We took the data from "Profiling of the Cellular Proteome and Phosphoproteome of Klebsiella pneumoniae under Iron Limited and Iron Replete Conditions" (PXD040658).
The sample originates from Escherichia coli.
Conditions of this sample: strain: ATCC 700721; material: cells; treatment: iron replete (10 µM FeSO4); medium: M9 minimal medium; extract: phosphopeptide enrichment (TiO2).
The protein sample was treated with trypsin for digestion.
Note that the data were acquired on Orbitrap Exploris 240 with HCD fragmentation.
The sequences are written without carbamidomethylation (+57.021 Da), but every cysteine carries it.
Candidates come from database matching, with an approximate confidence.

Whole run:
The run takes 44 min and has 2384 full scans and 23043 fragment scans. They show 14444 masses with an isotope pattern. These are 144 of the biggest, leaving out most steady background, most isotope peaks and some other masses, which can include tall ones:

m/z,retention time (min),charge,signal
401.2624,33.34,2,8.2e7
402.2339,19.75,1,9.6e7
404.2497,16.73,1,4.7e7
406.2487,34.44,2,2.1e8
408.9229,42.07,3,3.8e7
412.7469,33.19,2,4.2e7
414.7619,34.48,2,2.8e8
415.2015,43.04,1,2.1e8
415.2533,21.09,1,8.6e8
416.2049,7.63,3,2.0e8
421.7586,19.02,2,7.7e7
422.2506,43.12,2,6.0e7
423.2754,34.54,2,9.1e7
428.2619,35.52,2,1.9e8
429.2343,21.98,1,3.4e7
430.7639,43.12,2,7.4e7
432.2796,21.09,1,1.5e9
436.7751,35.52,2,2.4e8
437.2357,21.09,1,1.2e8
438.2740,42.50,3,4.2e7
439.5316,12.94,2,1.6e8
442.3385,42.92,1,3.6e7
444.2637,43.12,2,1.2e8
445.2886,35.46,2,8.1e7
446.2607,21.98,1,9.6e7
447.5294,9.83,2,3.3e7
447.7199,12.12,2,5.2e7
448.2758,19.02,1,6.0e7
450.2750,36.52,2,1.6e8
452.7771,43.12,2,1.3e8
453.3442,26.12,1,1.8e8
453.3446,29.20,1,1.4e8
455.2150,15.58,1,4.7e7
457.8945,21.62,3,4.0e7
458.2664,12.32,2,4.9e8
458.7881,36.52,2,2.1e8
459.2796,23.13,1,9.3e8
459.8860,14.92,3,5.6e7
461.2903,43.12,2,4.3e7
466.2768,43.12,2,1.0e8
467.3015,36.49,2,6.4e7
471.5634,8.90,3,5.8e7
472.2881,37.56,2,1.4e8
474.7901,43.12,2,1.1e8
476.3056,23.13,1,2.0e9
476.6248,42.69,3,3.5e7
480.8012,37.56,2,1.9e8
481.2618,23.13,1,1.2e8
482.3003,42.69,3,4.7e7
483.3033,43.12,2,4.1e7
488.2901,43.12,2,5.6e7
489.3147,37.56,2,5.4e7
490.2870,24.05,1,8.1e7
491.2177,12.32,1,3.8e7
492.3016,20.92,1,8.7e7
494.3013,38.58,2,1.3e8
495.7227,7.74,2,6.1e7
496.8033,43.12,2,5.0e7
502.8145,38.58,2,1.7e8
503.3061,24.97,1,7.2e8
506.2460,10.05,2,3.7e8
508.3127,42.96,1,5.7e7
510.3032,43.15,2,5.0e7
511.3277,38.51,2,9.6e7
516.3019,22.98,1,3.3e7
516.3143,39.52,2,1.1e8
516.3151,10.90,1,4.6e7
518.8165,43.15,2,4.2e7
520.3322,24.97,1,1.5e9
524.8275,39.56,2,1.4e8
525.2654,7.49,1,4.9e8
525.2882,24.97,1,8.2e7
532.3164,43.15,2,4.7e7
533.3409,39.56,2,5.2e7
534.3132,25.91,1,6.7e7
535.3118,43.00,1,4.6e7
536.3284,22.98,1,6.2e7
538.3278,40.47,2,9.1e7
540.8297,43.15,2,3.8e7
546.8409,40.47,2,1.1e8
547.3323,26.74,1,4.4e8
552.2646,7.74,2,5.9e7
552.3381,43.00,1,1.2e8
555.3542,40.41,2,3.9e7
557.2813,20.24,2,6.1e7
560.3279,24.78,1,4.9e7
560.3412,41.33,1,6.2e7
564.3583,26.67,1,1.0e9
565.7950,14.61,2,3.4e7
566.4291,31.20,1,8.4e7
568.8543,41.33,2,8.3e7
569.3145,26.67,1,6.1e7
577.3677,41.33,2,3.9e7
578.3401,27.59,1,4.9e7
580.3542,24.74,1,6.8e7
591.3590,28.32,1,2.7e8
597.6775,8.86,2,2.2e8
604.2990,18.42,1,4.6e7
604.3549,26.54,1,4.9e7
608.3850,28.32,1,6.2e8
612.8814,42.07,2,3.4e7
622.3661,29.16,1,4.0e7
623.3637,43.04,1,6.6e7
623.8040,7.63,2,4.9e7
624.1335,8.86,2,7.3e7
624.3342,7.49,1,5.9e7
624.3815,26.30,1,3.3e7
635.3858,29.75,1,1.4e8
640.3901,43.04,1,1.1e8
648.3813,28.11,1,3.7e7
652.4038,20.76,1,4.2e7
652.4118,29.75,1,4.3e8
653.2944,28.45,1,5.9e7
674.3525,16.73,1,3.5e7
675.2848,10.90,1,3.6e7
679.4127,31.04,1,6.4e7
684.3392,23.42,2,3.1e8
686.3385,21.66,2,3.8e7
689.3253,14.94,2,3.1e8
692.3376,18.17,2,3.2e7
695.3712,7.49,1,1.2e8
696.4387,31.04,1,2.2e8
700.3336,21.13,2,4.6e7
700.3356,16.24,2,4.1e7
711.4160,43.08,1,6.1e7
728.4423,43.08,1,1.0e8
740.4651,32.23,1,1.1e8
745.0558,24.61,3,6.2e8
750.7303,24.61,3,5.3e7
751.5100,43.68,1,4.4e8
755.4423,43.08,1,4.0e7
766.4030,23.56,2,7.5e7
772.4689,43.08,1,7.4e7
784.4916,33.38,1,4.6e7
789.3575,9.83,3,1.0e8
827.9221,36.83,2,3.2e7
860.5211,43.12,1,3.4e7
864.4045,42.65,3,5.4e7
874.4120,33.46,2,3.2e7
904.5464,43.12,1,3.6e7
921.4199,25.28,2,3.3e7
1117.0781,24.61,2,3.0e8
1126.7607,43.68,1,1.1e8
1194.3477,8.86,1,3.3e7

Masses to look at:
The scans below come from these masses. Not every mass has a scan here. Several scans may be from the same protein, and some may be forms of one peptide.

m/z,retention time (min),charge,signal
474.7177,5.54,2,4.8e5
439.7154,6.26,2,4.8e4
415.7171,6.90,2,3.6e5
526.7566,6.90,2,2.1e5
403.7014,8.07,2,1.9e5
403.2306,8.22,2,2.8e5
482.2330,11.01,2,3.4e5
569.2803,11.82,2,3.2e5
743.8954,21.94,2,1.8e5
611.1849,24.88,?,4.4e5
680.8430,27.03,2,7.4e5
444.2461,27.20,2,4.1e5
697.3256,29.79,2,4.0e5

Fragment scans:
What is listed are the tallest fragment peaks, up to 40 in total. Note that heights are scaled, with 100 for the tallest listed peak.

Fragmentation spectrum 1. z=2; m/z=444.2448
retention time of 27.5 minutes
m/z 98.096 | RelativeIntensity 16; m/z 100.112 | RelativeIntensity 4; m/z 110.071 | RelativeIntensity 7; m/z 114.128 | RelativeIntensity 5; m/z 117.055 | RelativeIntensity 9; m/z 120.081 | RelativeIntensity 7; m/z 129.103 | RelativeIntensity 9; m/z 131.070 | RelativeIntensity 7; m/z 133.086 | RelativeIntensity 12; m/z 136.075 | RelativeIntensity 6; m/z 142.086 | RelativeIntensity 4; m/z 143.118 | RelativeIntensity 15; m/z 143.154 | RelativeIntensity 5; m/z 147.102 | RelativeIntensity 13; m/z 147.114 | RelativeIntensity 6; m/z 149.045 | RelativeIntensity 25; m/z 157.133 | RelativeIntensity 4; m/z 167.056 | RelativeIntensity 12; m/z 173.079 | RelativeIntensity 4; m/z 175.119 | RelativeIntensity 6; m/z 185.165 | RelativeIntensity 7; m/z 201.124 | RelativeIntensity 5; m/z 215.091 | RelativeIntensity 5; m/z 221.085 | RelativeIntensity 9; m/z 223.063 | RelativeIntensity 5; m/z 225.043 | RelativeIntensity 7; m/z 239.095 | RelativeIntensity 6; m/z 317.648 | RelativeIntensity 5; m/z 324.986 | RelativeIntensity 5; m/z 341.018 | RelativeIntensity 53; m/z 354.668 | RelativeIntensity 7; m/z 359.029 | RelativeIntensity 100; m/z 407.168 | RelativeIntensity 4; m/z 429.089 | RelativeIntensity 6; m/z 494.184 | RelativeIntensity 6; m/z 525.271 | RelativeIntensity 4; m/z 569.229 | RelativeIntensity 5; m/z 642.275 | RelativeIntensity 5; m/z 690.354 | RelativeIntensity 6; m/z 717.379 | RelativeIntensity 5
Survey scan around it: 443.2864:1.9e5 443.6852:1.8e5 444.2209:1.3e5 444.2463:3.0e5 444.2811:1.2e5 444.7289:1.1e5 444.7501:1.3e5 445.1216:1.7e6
Fragment ions: nothing assigned
Rank 1: unidentified

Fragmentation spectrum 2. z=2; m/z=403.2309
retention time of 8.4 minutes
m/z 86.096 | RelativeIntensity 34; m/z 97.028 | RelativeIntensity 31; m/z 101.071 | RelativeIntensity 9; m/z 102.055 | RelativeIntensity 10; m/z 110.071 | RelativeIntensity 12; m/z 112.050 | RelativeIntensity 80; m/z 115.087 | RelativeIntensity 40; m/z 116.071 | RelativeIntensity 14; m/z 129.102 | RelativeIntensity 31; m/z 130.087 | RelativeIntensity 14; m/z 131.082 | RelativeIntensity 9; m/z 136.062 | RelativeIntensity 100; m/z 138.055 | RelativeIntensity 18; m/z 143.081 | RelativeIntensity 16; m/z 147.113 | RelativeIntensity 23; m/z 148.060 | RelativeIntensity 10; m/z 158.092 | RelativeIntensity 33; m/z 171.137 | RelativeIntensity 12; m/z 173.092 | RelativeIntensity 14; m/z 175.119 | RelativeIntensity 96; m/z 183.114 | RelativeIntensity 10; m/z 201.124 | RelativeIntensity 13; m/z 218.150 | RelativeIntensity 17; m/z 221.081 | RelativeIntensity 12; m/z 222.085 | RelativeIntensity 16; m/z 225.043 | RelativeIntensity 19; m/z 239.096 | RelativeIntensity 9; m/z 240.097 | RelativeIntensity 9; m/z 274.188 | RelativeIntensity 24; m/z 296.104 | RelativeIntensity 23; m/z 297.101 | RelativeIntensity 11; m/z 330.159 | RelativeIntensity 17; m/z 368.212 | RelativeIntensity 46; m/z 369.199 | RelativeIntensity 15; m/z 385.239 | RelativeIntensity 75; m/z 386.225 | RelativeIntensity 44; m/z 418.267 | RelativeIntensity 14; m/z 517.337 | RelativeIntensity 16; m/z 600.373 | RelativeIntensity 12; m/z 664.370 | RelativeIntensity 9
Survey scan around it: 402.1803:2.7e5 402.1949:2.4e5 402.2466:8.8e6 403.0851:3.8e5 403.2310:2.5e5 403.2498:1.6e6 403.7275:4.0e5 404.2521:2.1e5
Fragment ions: nothing assigned
Rank 1: not identified

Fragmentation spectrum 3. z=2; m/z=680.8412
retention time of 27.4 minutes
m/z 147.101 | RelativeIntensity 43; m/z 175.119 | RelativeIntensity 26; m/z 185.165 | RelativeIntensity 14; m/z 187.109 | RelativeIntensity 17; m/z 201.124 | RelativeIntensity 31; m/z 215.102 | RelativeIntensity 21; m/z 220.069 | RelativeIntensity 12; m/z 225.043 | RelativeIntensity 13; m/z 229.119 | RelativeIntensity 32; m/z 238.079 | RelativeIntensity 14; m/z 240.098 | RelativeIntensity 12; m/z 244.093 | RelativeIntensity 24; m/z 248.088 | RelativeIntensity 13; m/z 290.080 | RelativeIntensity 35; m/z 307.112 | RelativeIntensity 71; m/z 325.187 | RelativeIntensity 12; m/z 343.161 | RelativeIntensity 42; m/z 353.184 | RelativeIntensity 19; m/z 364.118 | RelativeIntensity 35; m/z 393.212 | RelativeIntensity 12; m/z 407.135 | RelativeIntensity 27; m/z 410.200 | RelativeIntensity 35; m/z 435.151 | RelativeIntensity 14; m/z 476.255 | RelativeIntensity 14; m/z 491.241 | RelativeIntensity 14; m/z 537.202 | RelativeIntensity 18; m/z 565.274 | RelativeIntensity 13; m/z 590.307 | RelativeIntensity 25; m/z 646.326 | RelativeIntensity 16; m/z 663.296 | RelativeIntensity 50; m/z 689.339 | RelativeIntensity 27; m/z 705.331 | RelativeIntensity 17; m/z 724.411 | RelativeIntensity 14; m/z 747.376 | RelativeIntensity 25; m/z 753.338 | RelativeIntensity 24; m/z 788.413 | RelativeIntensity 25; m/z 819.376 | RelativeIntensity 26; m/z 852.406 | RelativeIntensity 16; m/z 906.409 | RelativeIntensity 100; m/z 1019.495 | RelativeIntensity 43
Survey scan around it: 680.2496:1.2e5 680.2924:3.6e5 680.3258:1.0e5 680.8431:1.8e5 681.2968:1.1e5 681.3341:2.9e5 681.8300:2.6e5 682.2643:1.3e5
Fragment ions: y1 +R 175.119, y7 753.338, y8 +V 852.406, b2 +[-17.0265]-QQ 240.098, b3 +I 353.184, b4 +G 410.200, y7-64 689.339, y8-64 788.413, a3 325.187
Rank 1: [-17.0265]-QQIGVVGM[+15.9949]AVM[+15.9949]GR, 0.90
Likely co-fragmented peptide: VDQLSNDVNAMR (2+, m/z 681.33): b2 215.102, b3 343.161, y4 491.241, y5 590.307, y6 705.331, y7 819.376, y8 906.409, y9 1019.495

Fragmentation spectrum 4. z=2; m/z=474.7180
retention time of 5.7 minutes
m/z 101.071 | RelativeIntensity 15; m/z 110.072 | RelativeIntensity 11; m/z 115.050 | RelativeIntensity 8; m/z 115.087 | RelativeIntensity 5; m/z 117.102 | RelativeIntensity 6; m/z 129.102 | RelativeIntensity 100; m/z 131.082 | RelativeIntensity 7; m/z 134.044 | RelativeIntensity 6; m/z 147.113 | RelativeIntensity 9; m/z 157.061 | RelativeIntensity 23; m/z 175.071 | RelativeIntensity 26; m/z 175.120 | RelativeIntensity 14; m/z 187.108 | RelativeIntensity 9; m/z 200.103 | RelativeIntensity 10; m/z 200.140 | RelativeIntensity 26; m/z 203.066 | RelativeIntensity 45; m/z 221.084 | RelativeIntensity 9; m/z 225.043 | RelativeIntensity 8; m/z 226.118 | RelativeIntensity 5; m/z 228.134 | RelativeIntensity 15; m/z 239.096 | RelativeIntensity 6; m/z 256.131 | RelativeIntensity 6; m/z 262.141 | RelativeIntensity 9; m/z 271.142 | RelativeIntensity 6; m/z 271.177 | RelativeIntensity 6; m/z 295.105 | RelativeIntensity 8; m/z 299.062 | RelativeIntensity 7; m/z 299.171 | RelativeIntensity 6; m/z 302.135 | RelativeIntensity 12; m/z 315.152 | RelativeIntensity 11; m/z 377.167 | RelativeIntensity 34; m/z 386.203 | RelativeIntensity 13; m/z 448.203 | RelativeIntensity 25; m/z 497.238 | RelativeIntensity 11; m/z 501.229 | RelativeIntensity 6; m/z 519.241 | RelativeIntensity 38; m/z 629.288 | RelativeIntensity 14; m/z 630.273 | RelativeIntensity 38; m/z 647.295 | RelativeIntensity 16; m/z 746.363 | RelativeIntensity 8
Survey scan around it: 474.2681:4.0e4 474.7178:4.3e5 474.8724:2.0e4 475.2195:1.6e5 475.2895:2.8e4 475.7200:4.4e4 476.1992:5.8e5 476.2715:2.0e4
Fragment ions: y1 +D 134.044, y3 +KD 377.167, y4 +A 448.203, y5 +A 519.241, y6 +Q 647.295, y7 +V 746.363, b2 +SD 203.066, b3 +V 302.135, b5 +QA 501.229, y6-18 629.288, y6-17 630.273, y6-18^2 315.152, a2 175.071, int(QA) 200.103, int(AK) 200.140, int(VQ) 228.134, int(QAA) 271.142, int(AAK) 271.177, int(VQA) 299.171, int(AAKD) 386.203, immonium Q 101.071
Rank 1: SDVQAAKDD, 0.99

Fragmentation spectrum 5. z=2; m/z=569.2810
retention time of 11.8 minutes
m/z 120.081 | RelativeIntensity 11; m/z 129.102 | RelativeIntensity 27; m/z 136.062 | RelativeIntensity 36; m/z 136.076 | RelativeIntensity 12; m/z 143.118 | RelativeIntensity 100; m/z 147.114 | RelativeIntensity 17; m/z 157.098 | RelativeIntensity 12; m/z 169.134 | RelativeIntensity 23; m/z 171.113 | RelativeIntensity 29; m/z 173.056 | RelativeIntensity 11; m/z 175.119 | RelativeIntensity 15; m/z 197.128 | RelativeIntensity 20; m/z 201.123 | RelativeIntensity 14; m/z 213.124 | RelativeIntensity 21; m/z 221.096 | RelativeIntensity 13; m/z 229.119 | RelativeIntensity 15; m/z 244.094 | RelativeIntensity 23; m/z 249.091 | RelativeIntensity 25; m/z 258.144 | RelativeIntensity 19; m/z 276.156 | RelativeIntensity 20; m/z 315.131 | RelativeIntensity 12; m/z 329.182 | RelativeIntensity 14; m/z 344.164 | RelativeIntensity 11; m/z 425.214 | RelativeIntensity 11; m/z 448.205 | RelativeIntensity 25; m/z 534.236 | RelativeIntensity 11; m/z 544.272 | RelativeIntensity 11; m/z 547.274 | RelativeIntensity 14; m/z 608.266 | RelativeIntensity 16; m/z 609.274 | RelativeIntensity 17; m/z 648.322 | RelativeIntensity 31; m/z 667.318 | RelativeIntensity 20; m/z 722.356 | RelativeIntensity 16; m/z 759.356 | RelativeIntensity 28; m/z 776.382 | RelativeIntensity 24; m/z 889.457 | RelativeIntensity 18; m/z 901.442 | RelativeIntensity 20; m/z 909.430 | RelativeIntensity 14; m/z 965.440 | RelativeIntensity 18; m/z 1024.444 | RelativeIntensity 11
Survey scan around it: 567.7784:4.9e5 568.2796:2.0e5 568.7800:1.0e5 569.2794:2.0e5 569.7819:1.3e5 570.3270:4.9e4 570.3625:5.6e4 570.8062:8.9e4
Fragment ions: y1 +K 147.114, y2 +E 276.156, y4 +GD 448.205, y5 +V 547.274, y6 +T 648.322, y7 +Q 776.382, y8 +I 889.457, b2 +M[+15.9949]T 249.091, y1-18 129.102, y2-18 258.144, y7-17 759.356, b3-18 344.164, a2 221.096, int(QTV) 329.182
Rank 1: M[+15.9949]TIQTVGDEK, 0.90

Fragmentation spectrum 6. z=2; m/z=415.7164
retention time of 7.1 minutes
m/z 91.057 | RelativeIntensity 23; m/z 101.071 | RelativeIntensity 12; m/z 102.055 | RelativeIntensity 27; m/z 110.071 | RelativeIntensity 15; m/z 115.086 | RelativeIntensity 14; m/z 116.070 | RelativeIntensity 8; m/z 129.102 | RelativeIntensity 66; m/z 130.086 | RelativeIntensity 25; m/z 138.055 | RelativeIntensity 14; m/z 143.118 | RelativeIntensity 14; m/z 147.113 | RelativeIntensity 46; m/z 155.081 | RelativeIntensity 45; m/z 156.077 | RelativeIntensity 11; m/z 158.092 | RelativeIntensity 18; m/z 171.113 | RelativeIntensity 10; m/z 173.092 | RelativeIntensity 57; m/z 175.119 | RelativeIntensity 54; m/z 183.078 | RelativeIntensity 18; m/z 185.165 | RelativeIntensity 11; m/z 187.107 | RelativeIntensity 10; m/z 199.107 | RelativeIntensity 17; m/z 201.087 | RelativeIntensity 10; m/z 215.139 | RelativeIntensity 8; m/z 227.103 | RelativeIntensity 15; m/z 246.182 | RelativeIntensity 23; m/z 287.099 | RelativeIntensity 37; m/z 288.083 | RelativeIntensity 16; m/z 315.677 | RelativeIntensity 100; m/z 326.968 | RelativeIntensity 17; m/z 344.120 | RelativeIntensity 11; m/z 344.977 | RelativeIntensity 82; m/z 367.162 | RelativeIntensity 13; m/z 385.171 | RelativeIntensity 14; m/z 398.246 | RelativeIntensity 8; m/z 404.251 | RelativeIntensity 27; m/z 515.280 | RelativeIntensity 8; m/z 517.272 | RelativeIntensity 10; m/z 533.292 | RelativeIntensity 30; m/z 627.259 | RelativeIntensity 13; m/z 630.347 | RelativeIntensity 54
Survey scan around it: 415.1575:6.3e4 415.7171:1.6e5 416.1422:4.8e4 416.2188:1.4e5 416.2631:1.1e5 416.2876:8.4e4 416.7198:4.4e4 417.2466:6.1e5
Fragment ions: y1 +K 147.113, y2 +V 246.182, y4 +GT 404.251, y5 +E 533.292, y6 +P 630.347, y6^2 315.677, b2 +EA 201.087, y1-18 129.102, y1-17 130.086, y5-18 515.280, b2-18 183.078, a1 102.055, a2 173.092, int(PE-28) 199.107, int(PE) 227.103, int(PEGT) 385.171
Rank 1: EAPEGTVK, 0.98

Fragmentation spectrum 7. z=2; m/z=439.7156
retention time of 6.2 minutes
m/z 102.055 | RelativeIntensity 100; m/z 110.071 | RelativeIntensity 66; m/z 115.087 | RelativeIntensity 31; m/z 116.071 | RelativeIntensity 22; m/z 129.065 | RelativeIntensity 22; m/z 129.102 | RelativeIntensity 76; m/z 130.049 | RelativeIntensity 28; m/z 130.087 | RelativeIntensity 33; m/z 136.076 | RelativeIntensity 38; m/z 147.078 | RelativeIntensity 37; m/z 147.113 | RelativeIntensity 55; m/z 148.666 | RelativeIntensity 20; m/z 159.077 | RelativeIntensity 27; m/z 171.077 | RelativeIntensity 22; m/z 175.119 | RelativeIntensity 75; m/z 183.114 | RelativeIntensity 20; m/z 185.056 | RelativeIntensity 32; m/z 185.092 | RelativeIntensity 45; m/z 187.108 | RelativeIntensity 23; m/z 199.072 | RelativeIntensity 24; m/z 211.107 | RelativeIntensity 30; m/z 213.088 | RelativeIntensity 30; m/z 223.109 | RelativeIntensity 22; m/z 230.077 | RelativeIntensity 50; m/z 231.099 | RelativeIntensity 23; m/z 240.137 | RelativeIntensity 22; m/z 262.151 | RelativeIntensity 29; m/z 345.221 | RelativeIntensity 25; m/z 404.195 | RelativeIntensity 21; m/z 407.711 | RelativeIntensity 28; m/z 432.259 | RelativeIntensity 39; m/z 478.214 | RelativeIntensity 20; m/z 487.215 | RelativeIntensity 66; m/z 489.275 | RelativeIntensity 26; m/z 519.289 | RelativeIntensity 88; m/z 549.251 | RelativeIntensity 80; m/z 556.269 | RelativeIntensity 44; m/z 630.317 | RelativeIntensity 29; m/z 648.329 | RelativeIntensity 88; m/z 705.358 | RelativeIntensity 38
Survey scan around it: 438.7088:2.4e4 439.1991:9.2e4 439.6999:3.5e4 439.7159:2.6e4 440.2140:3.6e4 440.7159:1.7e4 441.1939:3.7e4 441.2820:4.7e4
Fragment ions: y1 +R 175.119, y3 +AV 345.221, y4 +S 432.259, y5 +S 519.289, y6 +E 648.329, b2 +ET 231.099, y6-18 630.317, b2-18 213.088, a1 102.055
Rank 1: ETESSAVR, 0.99

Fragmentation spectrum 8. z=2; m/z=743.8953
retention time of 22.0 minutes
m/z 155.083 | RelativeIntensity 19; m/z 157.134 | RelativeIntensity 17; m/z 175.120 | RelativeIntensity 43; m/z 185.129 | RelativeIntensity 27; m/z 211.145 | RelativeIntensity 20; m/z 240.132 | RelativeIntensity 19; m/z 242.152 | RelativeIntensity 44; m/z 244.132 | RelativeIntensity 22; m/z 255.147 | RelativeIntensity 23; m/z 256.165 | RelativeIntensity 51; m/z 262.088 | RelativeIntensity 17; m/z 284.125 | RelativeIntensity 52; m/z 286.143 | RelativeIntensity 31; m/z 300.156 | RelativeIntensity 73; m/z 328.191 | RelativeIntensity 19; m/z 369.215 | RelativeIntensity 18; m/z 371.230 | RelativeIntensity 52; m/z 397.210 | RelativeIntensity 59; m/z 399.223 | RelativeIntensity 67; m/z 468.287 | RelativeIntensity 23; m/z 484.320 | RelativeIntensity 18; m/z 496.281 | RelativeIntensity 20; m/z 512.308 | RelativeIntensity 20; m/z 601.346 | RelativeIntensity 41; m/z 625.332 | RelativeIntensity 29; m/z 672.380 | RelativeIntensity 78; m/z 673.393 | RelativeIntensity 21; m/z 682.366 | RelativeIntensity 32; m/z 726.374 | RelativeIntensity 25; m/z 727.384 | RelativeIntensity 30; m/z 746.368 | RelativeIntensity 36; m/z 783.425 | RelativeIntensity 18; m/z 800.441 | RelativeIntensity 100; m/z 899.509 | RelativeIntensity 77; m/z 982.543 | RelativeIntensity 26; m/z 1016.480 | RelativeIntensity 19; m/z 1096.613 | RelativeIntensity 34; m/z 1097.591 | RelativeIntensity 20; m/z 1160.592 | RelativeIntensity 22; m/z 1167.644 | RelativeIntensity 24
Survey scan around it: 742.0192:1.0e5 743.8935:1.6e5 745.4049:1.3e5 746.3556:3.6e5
Fragment ions: y1 +R 175.120, y5 601.346, y6 +A 672.380, y7 +Q 800.441, y8 +V 899.509, y10 +NM[+15.9949] 1160.592, b3 +AAL 256.165, y7-17 783.425, y9-64 982.543
Rank 1: AALANM[+15.9949]VQAAQNLR, 0.99

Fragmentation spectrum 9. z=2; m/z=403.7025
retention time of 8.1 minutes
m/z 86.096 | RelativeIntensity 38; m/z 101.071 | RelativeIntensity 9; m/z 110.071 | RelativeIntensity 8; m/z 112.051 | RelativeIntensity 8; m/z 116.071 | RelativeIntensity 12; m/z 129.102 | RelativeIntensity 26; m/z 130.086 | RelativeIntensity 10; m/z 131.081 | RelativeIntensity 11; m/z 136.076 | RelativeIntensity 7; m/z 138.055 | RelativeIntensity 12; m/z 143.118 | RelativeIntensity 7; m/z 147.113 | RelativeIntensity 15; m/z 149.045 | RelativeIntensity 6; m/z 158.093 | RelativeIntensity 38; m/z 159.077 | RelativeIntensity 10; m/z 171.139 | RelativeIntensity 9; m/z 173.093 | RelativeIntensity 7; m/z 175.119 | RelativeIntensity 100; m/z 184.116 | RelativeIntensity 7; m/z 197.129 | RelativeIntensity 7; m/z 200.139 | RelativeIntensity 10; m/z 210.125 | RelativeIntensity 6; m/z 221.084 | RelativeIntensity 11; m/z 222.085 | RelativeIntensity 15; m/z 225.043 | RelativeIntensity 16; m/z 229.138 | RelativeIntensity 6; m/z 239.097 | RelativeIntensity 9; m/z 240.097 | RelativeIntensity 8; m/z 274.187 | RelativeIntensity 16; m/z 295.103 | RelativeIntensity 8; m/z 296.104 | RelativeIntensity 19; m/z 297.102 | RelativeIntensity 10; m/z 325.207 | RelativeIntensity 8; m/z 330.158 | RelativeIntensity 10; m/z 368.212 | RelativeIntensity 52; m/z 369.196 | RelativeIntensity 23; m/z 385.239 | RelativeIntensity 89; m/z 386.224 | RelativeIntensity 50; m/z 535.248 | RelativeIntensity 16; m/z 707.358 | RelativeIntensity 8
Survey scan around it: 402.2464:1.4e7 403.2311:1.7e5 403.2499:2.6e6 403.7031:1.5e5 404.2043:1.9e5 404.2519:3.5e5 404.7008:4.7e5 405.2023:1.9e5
Fragment ions: y1 +R 175.119, y5 535.248, b2 +TG 159.077, y1-17 158.093, a2 131.081, immonium L/I 86.096
Rank 1: TGLSGTDR, 0.90

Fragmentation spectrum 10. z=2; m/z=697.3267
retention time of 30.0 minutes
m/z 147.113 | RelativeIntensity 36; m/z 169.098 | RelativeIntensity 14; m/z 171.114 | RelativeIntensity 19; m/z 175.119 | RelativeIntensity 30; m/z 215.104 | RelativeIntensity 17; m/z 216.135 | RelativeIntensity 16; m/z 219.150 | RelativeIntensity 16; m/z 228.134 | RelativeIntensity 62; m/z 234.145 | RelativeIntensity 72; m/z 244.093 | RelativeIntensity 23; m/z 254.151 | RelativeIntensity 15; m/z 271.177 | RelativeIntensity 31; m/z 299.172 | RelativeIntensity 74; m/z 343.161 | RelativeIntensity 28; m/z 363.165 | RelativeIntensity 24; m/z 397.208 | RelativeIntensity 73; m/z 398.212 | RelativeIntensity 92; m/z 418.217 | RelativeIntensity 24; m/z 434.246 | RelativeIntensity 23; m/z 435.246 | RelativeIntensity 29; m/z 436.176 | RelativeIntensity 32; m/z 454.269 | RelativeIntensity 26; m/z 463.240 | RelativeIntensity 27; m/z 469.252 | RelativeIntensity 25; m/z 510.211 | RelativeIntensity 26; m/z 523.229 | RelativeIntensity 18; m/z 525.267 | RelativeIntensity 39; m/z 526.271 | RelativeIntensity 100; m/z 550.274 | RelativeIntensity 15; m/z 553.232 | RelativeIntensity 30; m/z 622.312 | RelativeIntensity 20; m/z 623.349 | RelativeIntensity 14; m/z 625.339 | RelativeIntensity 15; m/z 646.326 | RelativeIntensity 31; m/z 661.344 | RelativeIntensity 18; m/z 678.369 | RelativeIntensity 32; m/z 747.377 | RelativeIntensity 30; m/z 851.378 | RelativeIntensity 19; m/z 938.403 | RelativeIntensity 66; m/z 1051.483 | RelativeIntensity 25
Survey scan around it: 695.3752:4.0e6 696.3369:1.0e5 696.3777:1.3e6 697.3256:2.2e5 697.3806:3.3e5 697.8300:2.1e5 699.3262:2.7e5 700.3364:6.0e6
Fragment ions: nothing assigned
Rank 1: no peptide assigned

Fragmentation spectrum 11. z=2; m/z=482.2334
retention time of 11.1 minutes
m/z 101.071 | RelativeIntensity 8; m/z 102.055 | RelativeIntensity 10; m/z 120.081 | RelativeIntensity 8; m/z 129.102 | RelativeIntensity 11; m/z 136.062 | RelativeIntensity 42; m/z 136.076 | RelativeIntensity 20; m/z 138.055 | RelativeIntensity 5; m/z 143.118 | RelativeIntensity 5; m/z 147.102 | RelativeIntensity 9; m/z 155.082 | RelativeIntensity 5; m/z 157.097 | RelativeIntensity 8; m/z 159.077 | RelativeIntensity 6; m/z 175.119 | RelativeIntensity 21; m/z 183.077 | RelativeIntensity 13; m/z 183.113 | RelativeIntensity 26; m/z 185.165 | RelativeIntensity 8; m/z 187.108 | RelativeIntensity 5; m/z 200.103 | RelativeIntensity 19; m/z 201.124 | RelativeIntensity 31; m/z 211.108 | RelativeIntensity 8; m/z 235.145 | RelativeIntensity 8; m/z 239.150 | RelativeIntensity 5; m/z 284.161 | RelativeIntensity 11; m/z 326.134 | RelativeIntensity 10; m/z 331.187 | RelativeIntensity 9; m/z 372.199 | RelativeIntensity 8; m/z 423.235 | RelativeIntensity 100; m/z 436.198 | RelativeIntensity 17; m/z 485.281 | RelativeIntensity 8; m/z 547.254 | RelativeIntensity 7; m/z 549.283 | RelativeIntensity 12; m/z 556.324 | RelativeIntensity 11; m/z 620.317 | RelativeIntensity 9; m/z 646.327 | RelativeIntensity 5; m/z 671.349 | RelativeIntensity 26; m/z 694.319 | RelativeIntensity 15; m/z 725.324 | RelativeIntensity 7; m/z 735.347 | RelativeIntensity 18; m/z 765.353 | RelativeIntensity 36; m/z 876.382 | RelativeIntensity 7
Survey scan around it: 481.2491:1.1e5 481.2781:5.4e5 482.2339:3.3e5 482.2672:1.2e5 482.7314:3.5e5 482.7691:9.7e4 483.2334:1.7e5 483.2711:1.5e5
Fragment ions: y1 +R 175.119, y3 +M[+15.9949]N 436.198, y4 +I 549.283, y5 +A 620.317, y6 +D 735.347, y3-64 372.199, y4-64 485.281, y5-64 556.324, y6-64 671.349, b2-18 211.108, b3-18 326.134, a1 102.055, a2 201.124
Rank 1: EVDAIM[+15.9949]NR, 0.99

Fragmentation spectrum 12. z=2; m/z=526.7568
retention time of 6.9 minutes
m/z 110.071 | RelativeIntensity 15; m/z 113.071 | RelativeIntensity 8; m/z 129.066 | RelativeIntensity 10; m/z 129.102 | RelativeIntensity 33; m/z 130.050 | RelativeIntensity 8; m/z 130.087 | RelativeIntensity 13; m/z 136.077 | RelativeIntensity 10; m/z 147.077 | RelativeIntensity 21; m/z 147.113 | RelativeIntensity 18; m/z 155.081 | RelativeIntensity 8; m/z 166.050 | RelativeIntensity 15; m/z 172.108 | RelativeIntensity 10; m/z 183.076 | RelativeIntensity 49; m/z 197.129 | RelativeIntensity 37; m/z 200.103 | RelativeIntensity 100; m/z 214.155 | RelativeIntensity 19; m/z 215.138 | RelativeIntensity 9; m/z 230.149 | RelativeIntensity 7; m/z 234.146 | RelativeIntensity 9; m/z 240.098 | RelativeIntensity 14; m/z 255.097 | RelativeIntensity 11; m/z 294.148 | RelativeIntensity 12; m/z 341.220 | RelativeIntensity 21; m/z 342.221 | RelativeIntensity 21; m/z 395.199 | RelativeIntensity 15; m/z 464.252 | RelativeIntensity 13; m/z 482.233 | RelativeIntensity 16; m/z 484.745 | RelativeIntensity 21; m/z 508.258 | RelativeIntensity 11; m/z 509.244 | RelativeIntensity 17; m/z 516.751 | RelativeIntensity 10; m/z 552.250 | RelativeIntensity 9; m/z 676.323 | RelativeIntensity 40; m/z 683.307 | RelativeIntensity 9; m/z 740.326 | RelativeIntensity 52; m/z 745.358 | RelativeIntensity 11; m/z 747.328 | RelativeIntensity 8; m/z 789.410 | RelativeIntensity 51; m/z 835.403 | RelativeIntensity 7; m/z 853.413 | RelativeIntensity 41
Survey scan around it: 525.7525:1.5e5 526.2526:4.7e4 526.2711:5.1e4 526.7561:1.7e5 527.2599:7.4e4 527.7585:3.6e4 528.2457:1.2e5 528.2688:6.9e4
Fragment ions: y1 +K 147.113, y2 +M[+15.9949] 294.148, y3 +T 395.199, y4 +S 482.233, y6 +SN 683.307, y7 +G 740.326, y8 +L 853.413, b2 +AQ 200.103, y1-18 129.102, y1-17 130.087, y2-64 230.149, y8-64 789.410, y8-18 835.403, b2-17 183.076, a2 172.108
Rank 1: AQLGSNSTM[+15.9949]K, 0.99

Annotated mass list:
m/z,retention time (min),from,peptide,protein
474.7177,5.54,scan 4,SDVQAAKDD,-
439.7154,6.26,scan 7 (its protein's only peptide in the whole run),ETESSAVR,uvrA (rests on one peptide)
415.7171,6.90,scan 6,EAPEGTVK,-
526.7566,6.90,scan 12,AQLGSNSTM[+15.9949]K,carB
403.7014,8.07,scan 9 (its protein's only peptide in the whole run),TGLSGTDR,cvpA (rests on one peptide)
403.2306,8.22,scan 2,unassigned,-
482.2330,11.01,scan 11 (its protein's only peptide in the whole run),EVDAIM[+15.9949]NR,nusG (rests on one peptide)
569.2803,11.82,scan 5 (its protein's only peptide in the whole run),M[+15.9949]TIQTVGDEK,ilvH (rests on one peptide)
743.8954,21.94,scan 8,AALANM[+15.9949]VQAAQNLR,-
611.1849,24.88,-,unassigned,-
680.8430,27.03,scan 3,[-17.0265]-QQIGVVGM[+15.9949]AVM[+15.9949]GR,-
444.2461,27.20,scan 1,unassigned,-
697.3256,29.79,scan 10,unassigned,-